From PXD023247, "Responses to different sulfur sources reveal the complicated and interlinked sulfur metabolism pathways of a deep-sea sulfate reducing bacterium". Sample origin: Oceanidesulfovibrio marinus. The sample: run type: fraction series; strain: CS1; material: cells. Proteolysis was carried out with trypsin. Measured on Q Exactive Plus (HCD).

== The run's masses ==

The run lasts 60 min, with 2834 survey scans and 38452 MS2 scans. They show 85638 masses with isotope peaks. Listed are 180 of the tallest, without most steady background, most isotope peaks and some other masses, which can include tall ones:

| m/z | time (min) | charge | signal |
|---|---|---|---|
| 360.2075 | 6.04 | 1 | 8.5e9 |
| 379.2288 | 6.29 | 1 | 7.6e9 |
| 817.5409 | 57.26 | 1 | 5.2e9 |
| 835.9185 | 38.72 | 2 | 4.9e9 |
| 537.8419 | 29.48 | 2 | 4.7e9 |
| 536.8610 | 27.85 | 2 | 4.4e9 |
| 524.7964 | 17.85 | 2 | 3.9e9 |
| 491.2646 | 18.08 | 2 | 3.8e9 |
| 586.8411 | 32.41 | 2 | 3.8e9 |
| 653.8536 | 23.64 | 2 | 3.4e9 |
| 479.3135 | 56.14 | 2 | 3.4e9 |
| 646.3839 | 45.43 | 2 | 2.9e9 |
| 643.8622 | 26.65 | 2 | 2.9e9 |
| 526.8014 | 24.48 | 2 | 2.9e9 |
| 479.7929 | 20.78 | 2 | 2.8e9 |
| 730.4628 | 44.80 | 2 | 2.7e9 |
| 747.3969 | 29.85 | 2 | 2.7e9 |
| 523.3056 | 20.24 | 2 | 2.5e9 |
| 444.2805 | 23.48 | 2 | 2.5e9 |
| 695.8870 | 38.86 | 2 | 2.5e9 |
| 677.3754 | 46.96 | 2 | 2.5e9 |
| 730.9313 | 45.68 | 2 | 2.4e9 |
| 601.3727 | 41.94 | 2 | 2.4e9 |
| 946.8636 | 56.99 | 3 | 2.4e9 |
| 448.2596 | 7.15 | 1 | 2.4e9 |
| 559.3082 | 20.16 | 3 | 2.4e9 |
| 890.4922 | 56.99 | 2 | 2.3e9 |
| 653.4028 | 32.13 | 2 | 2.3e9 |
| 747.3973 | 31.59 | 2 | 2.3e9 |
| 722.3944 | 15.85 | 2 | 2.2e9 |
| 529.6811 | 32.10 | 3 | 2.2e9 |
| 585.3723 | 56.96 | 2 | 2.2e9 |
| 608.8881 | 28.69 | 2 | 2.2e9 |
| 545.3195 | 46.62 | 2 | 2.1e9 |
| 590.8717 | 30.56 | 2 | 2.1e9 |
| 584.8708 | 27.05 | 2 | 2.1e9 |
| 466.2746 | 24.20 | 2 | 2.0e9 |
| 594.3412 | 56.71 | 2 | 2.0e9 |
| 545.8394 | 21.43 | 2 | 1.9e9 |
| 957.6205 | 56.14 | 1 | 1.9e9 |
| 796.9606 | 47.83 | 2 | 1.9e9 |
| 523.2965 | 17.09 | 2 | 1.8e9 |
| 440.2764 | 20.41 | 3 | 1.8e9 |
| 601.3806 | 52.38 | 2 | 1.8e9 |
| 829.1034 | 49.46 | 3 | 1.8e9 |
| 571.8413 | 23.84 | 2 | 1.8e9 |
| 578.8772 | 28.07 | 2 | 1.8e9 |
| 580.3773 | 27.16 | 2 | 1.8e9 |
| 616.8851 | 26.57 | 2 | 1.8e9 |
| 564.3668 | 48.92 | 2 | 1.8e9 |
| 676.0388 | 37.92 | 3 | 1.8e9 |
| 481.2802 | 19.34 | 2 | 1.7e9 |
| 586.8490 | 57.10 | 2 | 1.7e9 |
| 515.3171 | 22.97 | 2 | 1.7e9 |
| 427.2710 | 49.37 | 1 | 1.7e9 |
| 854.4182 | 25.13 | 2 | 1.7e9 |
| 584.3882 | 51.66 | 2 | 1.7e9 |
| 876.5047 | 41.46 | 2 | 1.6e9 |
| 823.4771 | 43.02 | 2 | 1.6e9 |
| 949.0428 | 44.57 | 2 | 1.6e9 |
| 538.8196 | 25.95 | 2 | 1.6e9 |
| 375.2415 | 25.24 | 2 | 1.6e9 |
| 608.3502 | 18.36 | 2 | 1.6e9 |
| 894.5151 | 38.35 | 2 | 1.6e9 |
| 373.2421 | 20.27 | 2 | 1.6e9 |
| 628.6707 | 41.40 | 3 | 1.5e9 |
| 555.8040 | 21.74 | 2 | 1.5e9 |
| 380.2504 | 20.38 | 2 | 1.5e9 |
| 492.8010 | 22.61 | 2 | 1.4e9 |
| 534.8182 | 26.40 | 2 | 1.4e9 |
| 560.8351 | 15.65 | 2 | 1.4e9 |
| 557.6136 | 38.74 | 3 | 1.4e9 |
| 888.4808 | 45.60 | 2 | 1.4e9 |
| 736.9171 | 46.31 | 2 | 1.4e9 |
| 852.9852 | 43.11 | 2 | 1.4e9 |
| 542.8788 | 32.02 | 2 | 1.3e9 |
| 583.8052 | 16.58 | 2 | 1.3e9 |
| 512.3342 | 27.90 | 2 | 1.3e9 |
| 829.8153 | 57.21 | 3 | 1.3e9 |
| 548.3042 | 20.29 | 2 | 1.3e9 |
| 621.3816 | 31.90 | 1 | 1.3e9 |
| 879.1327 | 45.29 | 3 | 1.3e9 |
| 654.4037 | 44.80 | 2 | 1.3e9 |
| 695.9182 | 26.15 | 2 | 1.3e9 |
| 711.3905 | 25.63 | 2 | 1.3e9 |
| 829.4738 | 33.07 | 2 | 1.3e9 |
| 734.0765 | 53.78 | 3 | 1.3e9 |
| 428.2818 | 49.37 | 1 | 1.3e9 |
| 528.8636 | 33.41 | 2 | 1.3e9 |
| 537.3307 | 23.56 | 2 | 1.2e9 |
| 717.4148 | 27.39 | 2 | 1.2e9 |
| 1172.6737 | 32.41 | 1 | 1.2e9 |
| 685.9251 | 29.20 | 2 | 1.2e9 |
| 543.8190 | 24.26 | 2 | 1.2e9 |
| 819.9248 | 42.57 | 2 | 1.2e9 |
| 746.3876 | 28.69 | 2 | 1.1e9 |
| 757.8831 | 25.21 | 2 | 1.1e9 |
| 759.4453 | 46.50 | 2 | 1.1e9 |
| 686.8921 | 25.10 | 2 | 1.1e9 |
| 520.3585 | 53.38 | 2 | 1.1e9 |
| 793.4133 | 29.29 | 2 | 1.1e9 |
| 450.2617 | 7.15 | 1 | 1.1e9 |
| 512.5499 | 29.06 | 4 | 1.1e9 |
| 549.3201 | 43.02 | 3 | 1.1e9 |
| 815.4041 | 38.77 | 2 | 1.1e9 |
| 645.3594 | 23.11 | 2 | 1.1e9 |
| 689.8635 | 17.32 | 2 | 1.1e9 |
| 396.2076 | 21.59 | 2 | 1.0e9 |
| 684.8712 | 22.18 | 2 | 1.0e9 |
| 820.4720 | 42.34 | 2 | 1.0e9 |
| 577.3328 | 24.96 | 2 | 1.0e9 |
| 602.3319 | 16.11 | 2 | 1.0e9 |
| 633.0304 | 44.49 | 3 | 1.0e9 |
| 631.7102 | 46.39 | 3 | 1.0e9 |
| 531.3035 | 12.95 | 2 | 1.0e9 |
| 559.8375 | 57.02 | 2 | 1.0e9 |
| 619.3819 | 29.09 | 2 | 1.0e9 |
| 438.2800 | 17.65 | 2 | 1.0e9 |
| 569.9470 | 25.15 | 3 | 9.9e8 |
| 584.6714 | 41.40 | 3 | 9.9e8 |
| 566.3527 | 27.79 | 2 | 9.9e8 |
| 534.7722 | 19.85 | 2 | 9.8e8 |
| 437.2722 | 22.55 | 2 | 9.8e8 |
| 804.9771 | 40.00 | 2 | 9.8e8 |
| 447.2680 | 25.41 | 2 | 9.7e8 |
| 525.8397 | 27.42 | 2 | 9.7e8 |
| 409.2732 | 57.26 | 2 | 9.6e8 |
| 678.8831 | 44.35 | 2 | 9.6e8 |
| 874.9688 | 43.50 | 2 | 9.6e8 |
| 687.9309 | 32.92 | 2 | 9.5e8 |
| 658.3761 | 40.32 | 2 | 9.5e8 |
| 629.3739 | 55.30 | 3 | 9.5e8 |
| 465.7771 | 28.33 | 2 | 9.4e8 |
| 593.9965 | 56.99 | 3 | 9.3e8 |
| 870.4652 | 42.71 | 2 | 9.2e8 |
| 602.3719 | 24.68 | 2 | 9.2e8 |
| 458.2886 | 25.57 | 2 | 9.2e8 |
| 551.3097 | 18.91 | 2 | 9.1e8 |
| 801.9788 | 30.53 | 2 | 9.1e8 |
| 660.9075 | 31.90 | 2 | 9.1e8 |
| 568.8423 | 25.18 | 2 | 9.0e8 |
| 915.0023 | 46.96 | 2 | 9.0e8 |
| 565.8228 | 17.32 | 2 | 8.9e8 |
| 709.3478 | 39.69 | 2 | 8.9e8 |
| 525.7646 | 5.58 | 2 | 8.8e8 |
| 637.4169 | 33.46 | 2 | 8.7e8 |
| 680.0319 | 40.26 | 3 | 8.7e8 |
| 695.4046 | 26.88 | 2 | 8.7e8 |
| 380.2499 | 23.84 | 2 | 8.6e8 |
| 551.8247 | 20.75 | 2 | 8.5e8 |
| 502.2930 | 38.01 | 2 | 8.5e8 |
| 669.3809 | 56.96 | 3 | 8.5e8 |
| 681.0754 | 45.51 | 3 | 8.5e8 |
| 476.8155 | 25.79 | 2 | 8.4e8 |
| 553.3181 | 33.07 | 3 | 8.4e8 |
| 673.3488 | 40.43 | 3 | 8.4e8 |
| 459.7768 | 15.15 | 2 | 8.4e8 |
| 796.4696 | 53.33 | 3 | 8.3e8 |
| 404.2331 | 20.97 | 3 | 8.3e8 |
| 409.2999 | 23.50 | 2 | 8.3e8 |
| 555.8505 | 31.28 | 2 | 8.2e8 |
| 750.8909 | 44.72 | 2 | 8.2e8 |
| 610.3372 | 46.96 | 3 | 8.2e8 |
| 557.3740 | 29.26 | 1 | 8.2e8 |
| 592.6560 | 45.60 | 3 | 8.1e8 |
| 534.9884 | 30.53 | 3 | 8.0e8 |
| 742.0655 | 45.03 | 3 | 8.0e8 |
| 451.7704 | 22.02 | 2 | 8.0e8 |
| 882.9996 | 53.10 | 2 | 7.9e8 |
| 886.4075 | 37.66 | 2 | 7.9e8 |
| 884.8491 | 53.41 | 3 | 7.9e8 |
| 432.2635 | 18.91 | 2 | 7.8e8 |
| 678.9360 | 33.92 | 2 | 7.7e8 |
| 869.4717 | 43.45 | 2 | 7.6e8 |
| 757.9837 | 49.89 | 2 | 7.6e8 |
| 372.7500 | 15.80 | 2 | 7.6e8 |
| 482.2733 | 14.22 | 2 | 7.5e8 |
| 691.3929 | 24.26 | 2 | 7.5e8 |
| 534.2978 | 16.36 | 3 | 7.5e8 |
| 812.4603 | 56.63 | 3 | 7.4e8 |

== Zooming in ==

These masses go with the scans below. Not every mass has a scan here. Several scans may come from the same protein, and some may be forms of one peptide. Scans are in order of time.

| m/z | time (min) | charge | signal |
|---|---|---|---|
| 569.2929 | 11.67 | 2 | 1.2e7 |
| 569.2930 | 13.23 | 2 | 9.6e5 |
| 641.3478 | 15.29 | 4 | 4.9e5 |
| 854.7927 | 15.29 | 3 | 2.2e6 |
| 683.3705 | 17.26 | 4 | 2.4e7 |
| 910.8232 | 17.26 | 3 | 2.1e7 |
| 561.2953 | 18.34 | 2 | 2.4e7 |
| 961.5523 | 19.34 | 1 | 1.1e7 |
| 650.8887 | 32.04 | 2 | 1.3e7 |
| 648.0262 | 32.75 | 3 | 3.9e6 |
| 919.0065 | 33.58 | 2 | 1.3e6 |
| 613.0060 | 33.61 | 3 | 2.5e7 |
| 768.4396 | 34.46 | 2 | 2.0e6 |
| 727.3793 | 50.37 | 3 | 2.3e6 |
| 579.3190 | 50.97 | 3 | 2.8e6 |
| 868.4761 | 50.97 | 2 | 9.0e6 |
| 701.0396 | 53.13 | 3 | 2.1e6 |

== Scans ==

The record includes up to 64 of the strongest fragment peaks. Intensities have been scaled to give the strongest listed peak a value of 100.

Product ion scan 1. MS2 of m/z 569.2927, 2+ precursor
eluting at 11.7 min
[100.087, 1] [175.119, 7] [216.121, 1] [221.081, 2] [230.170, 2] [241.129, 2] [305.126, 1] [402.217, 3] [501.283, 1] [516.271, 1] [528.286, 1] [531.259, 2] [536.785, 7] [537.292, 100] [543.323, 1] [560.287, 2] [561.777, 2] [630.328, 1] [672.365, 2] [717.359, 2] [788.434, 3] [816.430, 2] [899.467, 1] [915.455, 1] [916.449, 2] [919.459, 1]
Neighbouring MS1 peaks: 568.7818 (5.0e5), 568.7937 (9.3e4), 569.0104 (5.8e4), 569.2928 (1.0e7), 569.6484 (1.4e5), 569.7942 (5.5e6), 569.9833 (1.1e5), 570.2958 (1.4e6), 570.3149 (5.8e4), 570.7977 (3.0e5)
Marked peaks:
175.119,y1 +R
402.217,b2 +(tmt)-GD
531.259,b3 +E
630.328,b4 +V
717.359,b5 +S
816.430,b6 +V
305.126,y2-NH3
543.323,y5-CH4SO
672.365,y6-CH4SO
899.467,b7-CH4SO
788.434,a6
537.292,prec-CH4SO²⁺
560.287,prec-H2O²⁺
230.170,intact tag
Best match: (tmt)-GDEVSVM(ox)R (0.90)

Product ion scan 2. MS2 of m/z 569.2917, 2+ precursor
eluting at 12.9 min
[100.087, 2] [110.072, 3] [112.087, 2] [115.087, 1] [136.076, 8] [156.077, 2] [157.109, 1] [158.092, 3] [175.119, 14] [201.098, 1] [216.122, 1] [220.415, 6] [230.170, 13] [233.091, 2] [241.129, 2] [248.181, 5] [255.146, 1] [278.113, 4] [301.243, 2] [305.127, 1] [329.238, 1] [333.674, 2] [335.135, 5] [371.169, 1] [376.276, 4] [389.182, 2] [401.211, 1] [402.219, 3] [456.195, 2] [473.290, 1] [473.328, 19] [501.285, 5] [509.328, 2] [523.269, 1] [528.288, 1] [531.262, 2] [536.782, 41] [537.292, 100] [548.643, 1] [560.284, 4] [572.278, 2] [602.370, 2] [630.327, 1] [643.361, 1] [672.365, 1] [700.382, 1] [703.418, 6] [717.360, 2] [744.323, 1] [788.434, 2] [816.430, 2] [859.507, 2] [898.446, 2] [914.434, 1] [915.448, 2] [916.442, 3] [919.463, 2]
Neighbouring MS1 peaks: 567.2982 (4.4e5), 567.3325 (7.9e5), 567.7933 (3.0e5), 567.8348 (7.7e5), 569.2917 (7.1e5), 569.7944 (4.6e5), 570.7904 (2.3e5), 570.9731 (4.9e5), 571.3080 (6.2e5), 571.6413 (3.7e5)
The same precursor as scan 1. Recurring here: scan 1's b2, b3, b4, b5, b6 and y1.
Marked peaks:
175.119,y1 +R
402.219,b2 +(tmt)-GD
531.262,b3 +E
630.327,b4 +V
717.360,b5 +S
816.430,b6 +V
157.109,y1-H2O
158.092,y1-NH3
305.127,y2-NH3
672.365,y6-CH4SO
788.434,a6
537.292,prec-CH4SO²⁺
560.284,prec-H2O²⁺
112.087,immonium R-NH3
230.170,intact tag
Best match: (tmt)-GDEVSVM(ox)R (0.90)

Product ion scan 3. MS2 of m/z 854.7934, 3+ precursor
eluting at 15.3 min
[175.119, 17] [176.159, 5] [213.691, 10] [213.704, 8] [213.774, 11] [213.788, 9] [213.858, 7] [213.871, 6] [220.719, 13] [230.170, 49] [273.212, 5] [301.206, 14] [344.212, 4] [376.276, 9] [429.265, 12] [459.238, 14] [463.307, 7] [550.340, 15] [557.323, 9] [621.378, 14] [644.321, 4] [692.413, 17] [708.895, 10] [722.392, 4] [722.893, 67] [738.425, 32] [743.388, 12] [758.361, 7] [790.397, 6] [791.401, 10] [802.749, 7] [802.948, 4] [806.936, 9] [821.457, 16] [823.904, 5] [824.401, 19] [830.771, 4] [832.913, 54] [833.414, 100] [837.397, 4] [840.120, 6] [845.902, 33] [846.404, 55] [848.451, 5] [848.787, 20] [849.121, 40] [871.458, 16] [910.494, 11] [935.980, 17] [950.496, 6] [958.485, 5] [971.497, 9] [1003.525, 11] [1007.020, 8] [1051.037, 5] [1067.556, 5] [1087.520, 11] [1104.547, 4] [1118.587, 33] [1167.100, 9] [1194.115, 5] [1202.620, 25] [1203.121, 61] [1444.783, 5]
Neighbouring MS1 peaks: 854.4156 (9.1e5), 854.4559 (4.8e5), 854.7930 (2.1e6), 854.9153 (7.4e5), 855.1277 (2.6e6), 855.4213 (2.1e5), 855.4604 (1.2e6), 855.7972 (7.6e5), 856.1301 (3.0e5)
Marked peaks:
376.276,y1 +K(tmt)
463.307,y2 +S
550.340,y3 +S
621.378,y4 +A
692.413,y5 +A
821.457,y6 +E
950.496,y7 +E
1118.587,y9 +PA
738.425,y10²⁺ +K(tmt)
802.948,y11²⁺ +E
910.494,y13²⁺ +SQ
1003.525,y15²⁺ +GE
1067.556,y16²⁺ +Q
301.206,b1 +(tmt)-A
429.265,b2 +Q
557.323,b3 +Q
743.388,b5 +GE
958.485,b7 +SQ
1087.520,b8 +E
1444.783,b9 +K(tmt)
722.893,b9²⁺
806.936,b11²⁺ +PA
871.458,b12²⁺ +E
935.980,b13²⁺ +E
971.497,b14²⁺ +A
1007.020,b15²⁺ +A
273.212,a1
848.787,prec-H2O³⁺
849.121,prec-NH3³⁺
230.170,intact tag
Best match: (tmt)-AQQGESQEK(tmt)PAEEAASSK(tmt) (0.99)

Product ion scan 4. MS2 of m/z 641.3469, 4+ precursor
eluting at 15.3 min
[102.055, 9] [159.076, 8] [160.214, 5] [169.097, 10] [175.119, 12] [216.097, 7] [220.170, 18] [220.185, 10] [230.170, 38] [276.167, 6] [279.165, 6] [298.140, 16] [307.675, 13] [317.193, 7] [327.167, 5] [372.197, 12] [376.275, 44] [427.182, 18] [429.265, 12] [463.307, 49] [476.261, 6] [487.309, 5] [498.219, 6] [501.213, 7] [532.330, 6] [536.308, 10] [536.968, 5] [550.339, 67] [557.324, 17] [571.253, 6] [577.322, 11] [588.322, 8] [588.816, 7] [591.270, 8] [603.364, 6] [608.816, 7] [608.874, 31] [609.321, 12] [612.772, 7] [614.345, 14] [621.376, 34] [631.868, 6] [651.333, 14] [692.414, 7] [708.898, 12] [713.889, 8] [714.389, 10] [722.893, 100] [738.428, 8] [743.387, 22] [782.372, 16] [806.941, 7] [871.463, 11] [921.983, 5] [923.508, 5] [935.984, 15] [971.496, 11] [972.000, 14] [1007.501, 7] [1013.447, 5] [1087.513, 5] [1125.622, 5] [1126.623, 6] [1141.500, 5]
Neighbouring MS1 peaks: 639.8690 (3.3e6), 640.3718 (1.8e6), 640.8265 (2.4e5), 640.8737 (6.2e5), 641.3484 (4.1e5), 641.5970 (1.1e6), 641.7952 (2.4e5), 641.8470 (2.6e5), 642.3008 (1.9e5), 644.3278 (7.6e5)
Same neutral mass as scan 3, at another charge and at about the same time. Shared peaks include scan 3's b13²⁺, b14²⁺, y1, y2, y3, y4, y5 and y10²⁺.
Marked peaks:
376.275,y1 +K(tmt)
463.307,y2 +S
550.339,y3 +S
621.376,y4 +A
692.414,y5 +A
738.428,y10²⁺
429.265,b2 +(tmt)-AQ
557.324,b3 +Q
614.345,b4 +G
743.387,b5 +E
1087.513,b8 +SQE
722.893,b9²⁺ +K(tmt)
806.941,b11²⁺ +PA
871.463,b12²⁺ +E
935.984,b13²⁺ +E
971.496,b14²⁺ +A
532.330,y3-H2O
603.364,y4-H2O
713.889,b9-H2O²⁺
159.076,int. AS
169.097,int. PA
216.097,int. SQ
298.140,int. PAE
427.182,int. PAEE
487.309,int. EK(tmt)
498.219,int. PAEEA
102.055,immonium E
230.170,intact tag
714.389,b9-H2O²⁺ 13C
972.000,b14²⁺ 13C
Best match: (tmt)-AQQGESQEK(tmt)PAEEAASSK(tmt) (0.99)

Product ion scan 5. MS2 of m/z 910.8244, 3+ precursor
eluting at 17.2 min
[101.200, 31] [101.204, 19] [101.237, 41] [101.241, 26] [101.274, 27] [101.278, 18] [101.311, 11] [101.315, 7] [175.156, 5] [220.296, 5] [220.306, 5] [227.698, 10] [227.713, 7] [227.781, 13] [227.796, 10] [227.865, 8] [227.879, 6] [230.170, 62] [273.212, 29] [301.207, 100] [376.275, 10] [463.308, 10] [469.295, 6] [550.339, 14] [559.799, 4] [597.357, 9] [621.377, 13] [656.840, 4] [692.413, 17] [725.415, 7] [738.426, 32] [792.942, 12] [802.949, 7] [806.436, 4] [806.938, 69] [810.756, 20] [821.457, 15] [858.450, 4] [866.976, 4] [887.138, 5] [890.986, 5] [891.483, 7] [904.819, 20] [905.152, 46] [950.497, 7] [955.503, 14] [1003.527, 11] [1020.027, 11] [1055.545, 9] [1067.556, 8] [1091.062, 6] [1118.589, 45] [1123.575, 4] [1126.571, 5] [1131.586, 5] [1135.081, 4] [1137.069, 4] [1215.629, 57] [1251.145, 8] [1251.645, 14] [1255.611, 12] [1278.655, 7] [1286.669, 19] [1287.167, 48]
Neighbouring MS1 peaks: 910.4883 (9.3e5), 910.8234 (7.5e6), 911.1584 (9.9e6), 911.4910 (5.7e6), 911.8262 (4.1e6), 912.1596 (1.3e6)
Against scan 4, this peptide measures about 168.09 Da heavier. Shared peaks include that scan's y1, y2, y3, y4, y5 and y10²⁺. Moved by the same mass, divided by the ion's charge: scan 4's b2 to 597.357 (b4 here), b3 to 725.415 (b5 here), b8 to 1255.611 (b10 here), b9²⁺ to 806.938 (b11²⁺ here), b11²⁺ to 890.986 (b13²⁺ here).
Marked peaks:
376.275,y1 +K(tmt)
463.308,y2 +S
550.339,y3 +S
621.377,y4 +A
692.413,y5 +A
821.457,y6 +E
950.497,y7 +E
1118.589,y9 +PA
559.799,y9²⁺
738.426,y10²⁺ +K(tmt)
802.949,y11²⁺ +E
866.976,y12²⁺ +Q
1003.527,y15²⁺ +GES
1067.556,y16²⁺ +Q
1131.586,y17²⁺ +Q
1215.629,y19²⁺ +PA
810.756,y19³⁺
301.207,b1 +(tmt)-A
469.295,b3 +PA
597.357,b4 +Q
725.415,b5 +Q
1126.571,b9
1255.611,b10 +E
806.938,b11²⁺ +K(tmt)
890.986,b13²⁺ +PA
955.503,b14²⁺ +E
1020.027,b15²⁺ +E
1055.545,b16²⁺ +A
1091.062,b17²⁺ +A
273.212,a1
904.819,prec-H2O³⁺
905.152,prec-NH3³⁺
230.170,intact tag
891.483,b13²⁺ 13C
Best match: (tmt)-APAQQGESQEK(tmt)PAEEAASSK(tmt) (0.99)

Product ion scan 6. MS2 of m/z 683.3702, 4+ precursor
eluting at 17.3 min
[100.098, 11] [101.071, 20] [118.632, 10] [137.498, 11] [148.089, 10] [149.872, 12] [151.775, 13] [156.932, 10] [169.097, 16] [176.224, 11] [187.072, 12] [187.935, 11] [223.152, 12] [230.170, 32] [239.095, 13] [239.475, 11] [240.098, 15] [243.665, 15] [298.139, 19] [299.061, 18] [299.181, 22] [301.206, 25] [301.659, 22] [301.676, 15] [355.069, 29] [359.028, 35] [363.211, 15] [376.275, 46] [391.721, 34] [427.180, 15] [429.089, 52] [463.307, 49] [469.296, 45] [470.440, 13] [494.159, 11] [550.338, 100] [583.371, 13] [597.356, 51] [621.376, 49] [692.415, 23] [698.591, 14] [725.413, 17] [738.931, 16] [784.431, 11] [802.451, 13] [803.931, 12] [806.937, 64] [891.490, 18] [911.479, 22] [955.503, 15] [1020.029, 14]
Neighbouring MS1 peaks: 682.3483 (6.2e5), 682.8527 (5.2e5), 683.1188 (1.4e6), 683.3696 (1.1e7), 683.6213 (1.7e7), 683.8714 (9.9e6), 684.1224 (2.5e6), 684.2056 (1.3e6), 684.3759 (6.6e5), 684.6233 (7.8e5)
Same neutral mass as scan 5, at another charge and at about the same time. Shared peaks include that scan's b11²⁺, b14²⁺, b15²⁺, y1, y2, y3, y4 and y5.
Marked peaks:
376.275,y1 +K(tmt)
463.307,y2 +S
550.338,y3 +S
621.376,y4 +A
692.415,y5 +A
301.206,b1 +(tmt)-A
469.296,b3 +PA
597.356,b4 +Q
725.413,b5 +Q
911.479,b7 +GE
806.937,b11²⁺
955.503,b14²⁺ +PAE
1020.029,b15²⁺ +E
223.152,y2-H2O²⁺
169.097,int. PA
187.072,int. GE
298.139,int. PAE
427.180,int. PAEE
101.071,immonium Q
230.170,intact tag
Best match: (tmt)-APAQQGESQEK(tmt)PAEEAASSK(tmt) (0.99)

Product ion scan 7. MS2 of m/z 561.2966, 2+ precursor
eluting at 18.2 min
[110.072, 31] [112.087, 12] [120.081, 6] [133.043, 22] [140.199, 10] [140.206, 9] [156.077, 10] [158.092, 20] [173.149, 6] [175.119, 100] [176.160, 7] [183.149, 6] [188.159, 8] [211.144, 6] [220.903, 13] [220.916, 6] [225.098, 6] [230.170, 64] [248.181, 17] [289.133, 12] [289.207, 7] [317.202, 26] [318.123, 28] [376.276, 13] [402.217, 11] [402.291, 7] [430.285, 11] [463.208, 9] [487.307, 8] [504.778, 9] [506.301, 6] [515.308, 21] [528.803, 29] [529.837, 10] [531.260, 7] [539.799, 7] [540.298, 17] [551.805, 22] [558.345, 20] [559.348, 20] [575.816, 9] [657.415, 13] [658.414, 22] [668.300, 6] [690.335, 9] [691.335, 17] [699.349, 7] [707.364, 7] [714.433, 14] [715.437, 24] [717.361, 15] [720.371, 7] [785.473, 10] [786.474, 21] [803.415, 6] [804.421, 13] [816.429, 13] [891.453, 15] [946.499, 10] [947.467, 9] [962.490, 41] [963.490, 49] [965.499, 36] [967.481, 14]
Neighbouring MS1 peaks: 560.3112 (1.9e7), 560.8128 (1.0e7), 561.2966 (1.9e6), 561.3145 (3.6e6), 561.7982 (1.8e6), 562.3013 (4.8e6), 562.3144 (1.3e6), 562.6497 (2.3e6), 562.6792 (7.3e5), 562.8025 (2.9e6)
Relative to scan 2, this peptide measures about 15.99 Da lighter. Recurring here: scan 2's b2, b3, b5, b6 and y1.
Marked peaks:
175.119,y1 +R
720.371,y6
402.217,b2 +(tmt)-GD
531.260,b3 +E
717.361,b5 +VS
816.429,b6 +V
947.467,b7 +M
158.092,y1-NH3
289.133,y2-NH3
699.349,b5-H2O
112.087,immonium R-NH3
230.170,intact tag
Best match: (tmt)-GDEVSVMR (0.98)
Probable second peptide in the scan: (tmt)-SLGAVGAC(cam)R, charge 2, m/z 560.31; its peaks: b2 430.285, y4 463.208, b3 487.307, b4 558.345, b5 657.415, y7 690.335, b6 714.433, b7 785.473, y8 803.415

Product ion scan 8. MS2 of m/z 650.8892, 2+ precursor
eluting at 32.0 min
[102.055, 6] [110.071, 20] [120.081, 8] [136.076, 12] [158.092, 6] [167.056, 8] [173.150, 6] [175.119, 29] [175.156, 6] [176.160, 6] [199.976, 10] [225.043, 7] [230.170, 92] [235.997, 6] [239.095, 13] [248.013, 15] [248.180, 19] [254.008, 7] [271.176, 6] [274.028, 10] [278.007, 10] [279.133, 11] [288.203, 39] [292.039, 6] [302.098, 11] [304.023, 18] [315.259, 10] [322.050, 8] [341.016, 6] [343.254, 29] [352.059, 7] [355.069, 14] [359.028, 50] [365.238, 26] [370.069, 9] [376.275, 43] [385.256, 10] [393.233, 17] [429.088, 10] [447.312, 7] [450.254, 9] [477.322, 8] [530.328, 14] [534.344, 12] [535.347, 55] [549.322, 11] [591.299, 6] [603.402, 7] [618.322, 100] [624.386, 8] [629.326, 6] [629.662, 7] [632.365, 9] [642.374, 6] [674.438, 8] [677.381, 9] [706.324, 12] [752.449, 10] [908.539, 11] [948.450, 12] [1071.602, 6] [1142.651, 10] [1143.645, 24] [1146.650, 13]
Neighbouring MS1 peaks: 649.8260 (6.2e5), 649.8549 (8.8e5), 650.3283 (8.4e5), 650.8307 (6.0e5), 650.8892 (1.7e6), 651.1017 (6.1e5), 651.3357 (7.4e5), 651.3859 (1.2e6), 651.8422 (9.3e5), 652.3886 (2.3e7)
Marked peaks:
376.275,y1 +K(tmt)
477.322,y2 +T
624.386,y3 +F
752.449,y4 +Q
908.539,y6 +GV
393.233,b1 +(tmt)-Y
450.254,b2 +G
549.322,b3 +V
677.381,b4 +Q
365.238,a1
642.374,prec-NH3²⁺
120.081,immonium F
136.076,immonium Y
230.170,intact tag
Best match: (tmt)-YGVQFTK(tmt) (0.99)

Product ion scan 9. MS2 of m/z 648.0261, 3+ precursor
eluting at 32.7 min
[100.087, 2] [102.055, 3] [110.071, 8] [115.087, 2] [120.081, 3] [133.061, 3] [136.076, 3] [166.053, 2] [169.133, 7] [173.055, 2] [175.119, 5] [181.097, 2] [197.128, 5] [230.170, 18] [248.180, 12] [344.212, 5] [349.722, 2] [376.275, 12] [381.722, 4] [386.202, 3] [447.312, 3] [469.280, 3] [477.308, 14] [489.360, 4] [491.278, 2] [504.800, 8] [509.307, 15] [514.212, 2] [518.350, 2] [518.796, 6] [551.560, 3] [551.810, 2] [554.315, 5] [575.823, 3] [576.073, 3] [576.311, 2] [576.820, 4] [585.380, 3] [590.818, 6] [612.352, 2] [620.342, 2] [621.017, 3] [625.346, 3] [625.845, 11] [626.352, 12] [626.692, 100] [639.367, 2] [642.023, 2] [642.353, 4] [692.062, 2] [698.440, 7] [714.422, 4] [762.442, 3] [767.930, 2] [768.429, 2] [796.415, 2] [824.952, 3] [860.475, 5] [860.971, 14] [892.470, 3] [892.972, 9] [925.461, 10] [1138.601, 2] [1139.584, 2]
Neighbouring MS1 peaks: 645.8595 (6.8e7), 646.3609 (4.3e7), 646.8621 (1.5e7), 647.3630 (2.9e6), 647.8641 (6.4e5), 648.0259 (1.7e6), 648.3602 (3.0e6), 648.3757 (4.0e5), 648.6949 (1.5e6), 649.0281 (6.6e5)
Marked peaks:
376.275,y1 +K(tmt)
447.312,y2 +A
518.350,y3 +A
762.442,y5 +PM(ox)
381.722,y5²⁺
509.307,y7²⁺ +VR
344.212,b1 +(tmt)-N
491.278,b2 +F
796.415,b5 +GTF
925.461,b6 +E
590.818,b8²⁺ +VR
698.440,y5-CH4SO
349.722,y5-CH4SO²⁺
477.308,y7-CH4SO²⁺
626.692,prec-CH4SO³⁺
642.023,prec-H2O³⁺
642.353,prec-NH3³⁺
102.055,immonium E
120.081,immonium F
230.170,intact tag
Best match: (tmt)-NFGTFEVRPM(ox)AAK(tmt) (0.99)

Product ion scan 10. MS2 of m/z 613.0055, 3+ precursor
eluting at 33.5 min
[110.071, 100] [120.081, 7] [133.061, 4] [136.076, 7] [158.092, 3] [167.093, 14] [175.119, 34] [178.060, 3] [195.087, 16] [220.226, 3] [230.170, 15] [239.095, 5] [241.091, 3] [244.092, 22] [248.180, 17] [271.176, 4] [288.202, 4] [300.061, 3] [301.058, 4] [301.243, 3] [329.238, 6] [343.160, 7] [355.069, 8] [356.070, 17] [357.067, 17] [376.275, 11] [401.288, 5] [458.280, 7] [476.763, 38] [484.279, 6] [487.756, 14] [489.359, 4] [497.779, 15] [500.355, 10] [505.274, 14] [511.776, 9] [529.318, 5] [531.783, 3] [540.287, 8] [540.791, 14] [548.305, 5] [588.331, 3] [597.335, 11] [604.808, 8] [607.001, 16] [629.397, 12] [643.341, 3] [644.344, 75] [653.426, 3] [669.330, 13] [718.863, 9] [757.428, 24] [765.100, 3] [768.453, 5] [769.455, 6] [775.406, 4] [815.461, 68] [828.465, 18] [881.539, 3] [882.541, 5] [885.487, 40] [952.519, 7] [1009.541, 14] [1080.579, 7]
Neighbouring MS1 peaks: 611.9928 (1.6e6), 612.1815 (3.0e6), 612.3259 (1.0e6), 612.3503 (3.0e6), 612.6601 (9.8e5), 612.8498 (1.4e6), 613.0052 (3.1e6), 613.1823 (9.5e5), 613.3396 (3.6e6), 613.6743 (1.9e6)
Marked peaks:
175.119,y1 +R
288.202,y2 +I
401.288,y3 +L
500.355,y4 +V
629.397,y5 +E
815.461,y7 +GQ(deam)
952.519,y8 +H
476.763,y8²⁺
1009.541,y9 +G
505.274,y9²⁺
1080.579,y10 +A
540.791,y10²⁺
597.335,y11²⁺ +I
329.238,b1 +(tmt)-V
458.280,b2 +E
529.318,b3 +A
644.344,b4 +D
757.428,b5 +I
828.465,b6 +A
885.487,b7 +G
511.776,b8²⁺ +H
540.287,b9²⁺ +G
604.808,b10²⁺ +Q(deam)
669.330,b11²⁺ +E
718.863,b12²⁺ +V
775.406,b13²⁺ +L
158.092,y1-NH3
271.176,y2-NH3
531.783,y10-H2O²⁺
588.331,y11-H2O²⁺
301.243,a1
607.001,prec-H2O³⁺
167.093,int. GH-CO
195.087,int. GH
110.071,immonium H
230.170,intact tag
Best match: (tmt)-VEADIAGHGQ(deam)EVLIR (0.99)

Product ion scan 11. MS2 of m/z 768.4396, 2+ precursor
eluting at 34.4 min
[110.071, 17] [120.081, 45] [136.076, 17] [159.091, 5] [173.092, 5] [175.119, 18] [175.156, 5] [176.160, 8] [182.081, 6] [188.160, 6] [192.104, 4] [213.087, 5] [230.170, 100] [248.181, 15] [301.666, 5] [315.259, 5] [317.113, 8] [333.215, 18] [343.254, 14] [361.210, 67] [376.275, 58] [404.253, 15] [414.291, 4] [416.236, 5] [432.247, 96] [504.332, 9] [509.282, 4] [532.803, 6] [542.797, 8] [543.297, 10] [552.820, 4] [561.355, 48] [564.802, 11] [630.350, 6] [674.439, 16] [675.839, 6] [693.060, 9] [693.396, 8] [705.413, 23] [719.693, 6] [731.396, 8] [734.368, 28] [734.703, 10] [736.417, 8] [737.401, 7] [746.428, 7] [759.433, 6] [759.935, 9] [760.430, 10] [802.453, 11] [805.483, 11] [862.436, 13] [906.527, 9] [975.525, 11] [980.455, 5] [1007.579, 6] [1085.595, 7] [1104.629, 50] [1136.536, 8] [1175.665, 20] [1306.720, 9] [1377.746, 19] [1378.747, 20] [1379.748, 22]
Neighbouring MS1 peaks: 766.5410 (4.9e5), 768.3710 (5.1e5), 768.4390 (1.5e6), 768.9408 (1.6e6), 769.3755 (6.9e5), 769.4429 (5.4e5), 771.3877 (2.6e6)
Marked peaks:
376.275,y1 +K(tmt)
504.332,y2 +Q
561.355,y3 +G
674.439,y4 +I
805.483,y5 +M
906.527,y6 +T
1007.579,y7 +T
1104.629,y8 +P
552.820,y8²⁺
1175.665,y9 +A
361.210,b1 +(tmt)-M
432.247,b2 +A
630.350,b4 +PT
731.396,b5 +T
862.436,b6 +M
975.525,b7 +I
333.215,a1
404.253,a2
759.433,prec-H2O²⁺
230.170,intact tag
759.935,prec-H2O²⁺ 13C
760.430,prec-H2O²⁺ 13C2
Best match: (tmt)-MAPTTMIGQK(tmt) (0.99)

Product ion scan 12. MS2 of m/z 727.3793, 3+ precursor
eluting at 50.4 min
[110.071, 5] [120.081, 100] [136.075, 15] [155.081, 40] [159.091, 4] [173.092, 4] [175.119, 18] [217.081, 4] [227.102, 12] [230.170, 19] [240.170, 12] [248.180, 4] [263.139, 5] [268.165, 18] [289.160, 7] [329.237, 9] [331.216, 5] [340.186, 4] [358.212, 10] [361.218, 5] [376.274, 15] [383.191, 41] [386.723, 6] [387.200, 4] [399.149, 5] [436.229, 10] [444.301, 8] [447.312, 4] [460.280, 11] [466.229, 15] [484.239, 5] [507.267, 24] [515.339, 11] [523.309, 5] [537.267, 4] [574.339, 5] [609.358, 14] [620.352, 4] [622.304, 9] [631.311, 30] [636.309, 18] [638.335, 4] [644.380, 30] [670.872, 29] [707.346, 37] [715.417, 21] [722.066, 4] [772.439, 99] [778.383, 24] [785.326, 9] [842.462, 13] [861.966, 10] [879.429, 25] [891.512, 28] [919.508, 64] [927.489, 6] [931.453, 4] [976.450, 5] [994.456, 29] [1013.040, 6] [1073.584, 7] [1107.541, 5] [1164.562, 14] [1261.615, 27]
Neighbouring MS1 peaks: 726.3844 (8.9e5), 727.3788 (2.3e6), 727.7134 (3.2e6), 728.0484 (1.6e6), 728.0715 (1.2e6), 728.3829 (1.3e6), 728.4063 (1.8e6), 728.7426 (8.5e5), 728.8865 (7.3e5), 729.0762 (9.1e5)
Marked peaks:
175.119,y1 +R
289.160,y2 +N
436.229,y3 +F
507.267,y4 +A
636.309,y5 +E
707.346,y6 +A
778.383,y7 +A
879.429,y8 +T
994.456,y9 +D
1107.541,y10 +L
1164.562,y11 +G
1261.615,y12 +P
631.311,y12²⁺
331.216,b1 +(tmt)-T
444.301,b2 +L
515.339,b3 +A
644.380,b4 +E
715.417,b5 +A
772.439,b6 +G
919.508,b7 +F
1073.584,b9 +PG
976.450,y9-H2O
622.304,y12-H2O²⁺
891.512,a7
155.081,int. PG
173.092,int. TA
217.081,int. DT
268.165,int. PGL
383.191,int. PGLD
484.239,int. PGLDT
120.081,immonium F
230.170,intact tag
Best match: (tmt)-TLAEAGFPGLDTAAEAFNR (0.99)

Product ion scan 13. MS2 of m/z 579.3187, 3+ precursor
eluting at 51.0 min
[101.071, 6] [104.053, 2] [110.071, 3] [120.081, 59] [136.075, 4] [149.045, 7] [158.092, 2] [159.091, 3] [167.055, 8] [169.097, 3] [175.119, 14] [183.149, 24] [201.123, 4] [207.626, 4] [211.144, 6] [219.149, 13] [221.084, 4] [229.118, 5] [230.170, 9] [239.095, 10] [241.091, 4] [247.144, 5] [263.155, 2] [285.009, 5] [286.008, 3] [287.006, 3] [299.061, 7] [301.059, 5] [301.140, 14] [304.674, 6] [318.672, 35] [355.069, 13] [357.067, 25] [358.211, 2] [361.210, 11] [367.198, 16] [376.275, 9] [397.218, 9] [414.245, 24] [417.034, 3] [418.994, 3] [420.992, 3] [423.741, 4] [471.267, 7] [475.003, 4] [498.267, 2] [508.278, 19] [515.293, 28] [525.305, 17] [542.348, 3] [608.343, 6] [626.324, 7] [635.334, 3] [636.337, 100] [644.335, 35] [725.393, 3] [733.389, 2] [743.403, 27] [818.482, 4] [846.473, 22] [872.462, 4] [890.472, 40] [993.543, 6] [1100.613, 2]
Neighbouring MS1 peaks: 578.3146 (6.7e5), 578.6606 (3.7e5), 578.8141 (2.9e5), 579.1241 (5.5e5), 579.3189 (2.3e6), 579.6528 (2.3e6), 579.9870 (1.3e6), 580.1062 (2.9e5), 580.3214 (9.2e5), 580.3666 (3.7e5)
Marked peaks:
175.119,y1 +R
414.245,y4 +PAA
207.626,y4²⁺
515.293,y5 +T
644.335,y6 +E
743.403,y7 +V
890.472,y8 +F
1100.613,y10 +PL
361.210,b1 +(tmt)-M
508.278,b2 +F
636.337,b3 +Q
733.389,b4 +P
846.473,b5 +L
993.543,b6 +F
158.092,y1-NH3
397.218,y4-NH3
498.267,y5-NH3
626.324,y6-H2O
725.393,y7-H2O
872.462,y8-H2O
608.343,a3
818.482,a5
169.097,int. PA
183.149,int. PL-CO
201.123,int. VE-CO
211.144,int. PL
219.149,int. FV-CO
229.118,int. VE
247.144,int. FV
358.211,int. PLF
101.071,immonium Q
104.053,immonium M
120.081,immonium F
230.170,intact tag
Best match: (tmt)-MFQPLFVETPAAR (0.99)

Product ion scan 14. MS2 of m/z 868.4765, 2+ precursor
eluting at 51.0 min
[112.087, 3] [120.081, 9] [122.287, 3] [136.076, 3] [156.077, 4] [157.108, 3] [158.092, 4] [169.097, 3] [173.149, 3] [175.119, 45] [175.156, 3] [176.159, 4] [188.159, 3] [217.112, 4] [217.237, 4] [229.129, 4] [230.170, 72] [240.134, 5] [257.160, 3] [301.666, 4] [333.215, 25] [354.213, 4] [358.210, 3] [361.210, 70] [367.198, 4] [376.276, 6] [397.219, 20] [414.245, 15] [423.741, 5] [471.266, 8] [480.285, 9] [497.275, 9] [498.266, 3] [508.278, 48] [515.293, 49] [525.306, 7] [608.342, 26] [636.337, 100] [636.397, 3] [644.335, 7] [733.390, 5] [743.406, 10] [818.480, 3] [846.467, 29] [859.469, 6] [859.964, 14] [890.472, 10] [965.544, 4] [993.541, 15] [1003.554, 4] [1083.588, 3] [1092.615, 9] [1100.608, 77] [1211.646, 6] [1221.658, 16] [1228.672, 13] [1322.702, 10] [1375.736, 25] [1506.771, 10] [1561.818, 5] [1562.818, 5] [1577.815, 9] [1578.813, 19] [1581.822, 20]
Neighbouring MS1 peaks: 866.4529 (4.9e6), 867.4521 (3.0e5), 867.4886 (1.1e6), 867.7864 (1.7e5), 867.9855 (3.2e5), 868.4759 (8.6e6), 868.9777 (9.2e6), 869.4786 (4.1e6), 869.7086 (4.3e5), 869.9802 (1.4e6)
Same neutral mass as scan 13, in a different charge state and at about the same time. Recurring here: scan 13's b6, y1, y4, y5, y6, y7, y8 and y10.
Marked peaks:
175.119,y1 +R
414.245,y4 +PAA
515.293,y5 +T
644.335,y6 +E
743.406,y7 +V
890.472,y8 +F
1003.554,y9 +L
1100.608,y10 +P
1228.672,y11 +Q
1375.736,y12 +F
361.210,b1 +(tmt)-M
508.278,b2 +F
636.337,b3 +Q
733.390,b4 +P
846.467,b5 +L
993.541,b6 +F
1092.615,b7 +V
1221.658,b8 +E
1322.702,b9 +T
1561.818,b12 +PAA
157.108,y1-H2O
158.092,y1-NH3
229.129,y2-NH3
397.219,y4-NH3
498.266,y5-NH3
1083.588,y10-NH3
1211.646,y11-NH3
333.215,a1
480.285,a2
608.342,a3
818.480,a5
965.544,a6
859.469,prec-H2O²⁺
859.964,prec-NH3²⁺
169.097,int. PA
240.134,int. PAA
358.210,int. PLF
112.087,immonium R-NH3
120.081,immonium F
230.170,intact tag
1562.818,b12 13C
Best match: (tmt)-MFQPLFVETPAAR (0.99)

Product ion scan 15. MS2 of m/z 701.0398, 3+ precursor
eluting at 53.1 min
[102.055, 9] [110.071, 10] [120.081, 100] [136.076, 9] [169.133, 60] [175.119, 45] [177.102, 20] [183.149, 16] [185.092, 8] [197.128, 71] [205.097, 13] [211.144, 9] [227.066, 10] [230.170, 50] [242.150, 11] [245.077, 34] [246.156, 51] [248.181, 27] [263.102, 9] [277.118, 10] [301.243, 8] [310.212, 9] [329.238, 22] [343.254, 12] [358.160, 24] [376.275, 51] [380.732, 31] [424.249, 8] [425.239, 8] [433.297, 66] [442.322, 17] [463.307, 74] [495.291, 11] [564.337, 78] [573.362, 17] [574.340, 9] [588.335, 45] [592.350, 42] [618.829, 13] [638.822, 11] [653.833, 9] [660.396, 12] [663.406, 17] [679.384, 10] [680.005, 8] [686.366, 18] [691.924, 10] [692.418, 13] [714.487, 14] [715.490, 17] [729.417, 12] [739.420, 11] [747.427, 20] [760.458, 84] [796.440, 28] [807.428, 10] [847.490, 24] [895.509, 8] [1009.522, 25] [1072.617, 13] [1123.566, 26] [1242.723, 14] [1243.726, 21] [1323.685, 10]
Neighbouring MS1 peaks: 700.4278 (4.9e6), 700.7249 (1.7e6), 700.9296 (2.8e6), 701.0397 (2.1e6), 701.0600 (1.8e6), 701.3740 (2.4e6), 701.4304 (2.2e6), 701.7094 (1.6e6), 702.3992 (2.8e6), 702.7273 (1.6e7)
Marked peaks:
376.275,y1 +K(tmt)
463.307,y2 +S
592.350,y3 +E
739.420,y4 +F
796.440,y5 +G
895.509,y6 +V
638.822,y9²⁺ +HDE
245.077,b2 +ED
358.160,b3 +L
574.340,y3-H2O
807.428,y12-NH3²⁺
227.066,b2-H2O
102.055,a1
110.071,immonium H
120.081,immonium F
230.170,intact tag
Best match: EDLIQLIHDEVGFESK(tmt) (0.99)

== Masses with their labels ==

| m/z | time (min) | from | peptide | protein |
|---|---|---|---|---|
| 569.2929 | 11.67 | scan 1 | (tmt)-GDEVSVM(ox)R | Uncharacterized protein (A0ABX6NHV0) |
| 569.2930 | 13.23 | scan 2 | (tmt)-GDEVSVM(ox)R | Uncharacterized protein (A0ABX6NHV0) |
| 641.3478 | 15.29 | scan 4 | (tmt)-AQQGESQEK(tmt)PAEEAASSK(tmt) | Uncharacterized protein (A0ABX6NF17) |
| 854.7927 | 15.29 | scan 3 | (tmt)-AQQGESQEK(tmt)PAEEAASSK(tmt) | Uncharacterized protein (A0ABX6NF17) |
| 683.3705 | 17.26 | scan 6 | (tmt)-APAQQGESQEK(tmt)PAEEAASSK(tmt) | Uncharacterized protein (A0ABX6NF17) |
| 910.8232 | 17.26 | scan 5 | (tmt)-APAQQGESQEK(tmt)PAEEAASSK(tmt) | Uncharacterized protein (A0ABX6NF17) |
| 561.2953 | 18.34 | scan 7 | (tmt)-GDEVSVMR | Uncharacterized protein (A0ABX6NHV0) |
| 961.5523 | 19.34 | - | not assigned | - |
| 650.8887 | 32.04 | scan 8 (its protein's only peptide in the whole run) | (tmt)-YGVQFTK(tmt) | PilZ domain-containing protein (A0A6P1ZQ80) (rests on one peptide) |
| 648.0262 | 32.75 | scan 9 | (tmt)-NFGTFEVRPM(ox)AAK(tmt) | HU family DNA-binding protein (A0A6P1ZGJ5) |
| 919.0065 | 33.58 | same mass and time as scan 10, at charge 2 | (tmt)-VEADIAGHGQ(deam)EVLIR | MB of Equus caballus, a contaminant |
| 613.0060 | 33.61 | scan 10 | (tmt)-VEADIAGHGQ(deam)EVLIR | MB of Equus caballus, a contaminant |
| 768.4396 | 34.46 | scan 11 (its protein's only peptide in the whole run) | (tmt)-MAPTTMIGQK(tmt) | 2-oxoglutarate oxidoreductase (A0A6P1ZN89) (rests on one peptide) |
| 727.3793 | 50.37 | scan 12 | (tmt)-TLAEAGFPGLDTAAEAFNR | Uncharacterized protein (A0ABX6NF17) |
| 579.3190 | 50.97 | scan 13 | (tmt)-MFQPLFVETPAAR | Uncharacterized protein (A0ABX6NHV0) |
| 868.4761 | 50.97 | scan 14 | (tmt)-MFQPLFVETPAAR | Uncharacterized protein (A0ABX6NHV0) |
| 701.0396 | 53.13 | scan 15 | EDLIQLIHDEVGFESK(tmt) | HU family DNA-binding protein (A0A6P1ZGJ5) |

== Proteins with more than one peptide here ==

- Scans 1, 2, 7, 13 and 14: 2 peptides of Uncharacterized protein (E8L03_15310, A0ABX6NHV0). These scans cover residues 1-13 and 319-326 of its 355 residues.
- Scans 3, 4, 5, 6 and 12: 3 peptides of Uncharacterized protein (E8L03_05105, A0ABX6NF17). These scans cover residues 35-54 and 139-157 of its 242 residues.
- Scans 9 and 15: 2 peptides of HU family DNA-binding protein (DQK91_09315, A0A6P1ZGJ5). These scans cover residues 4-19 and 47-59 of its 184 residues.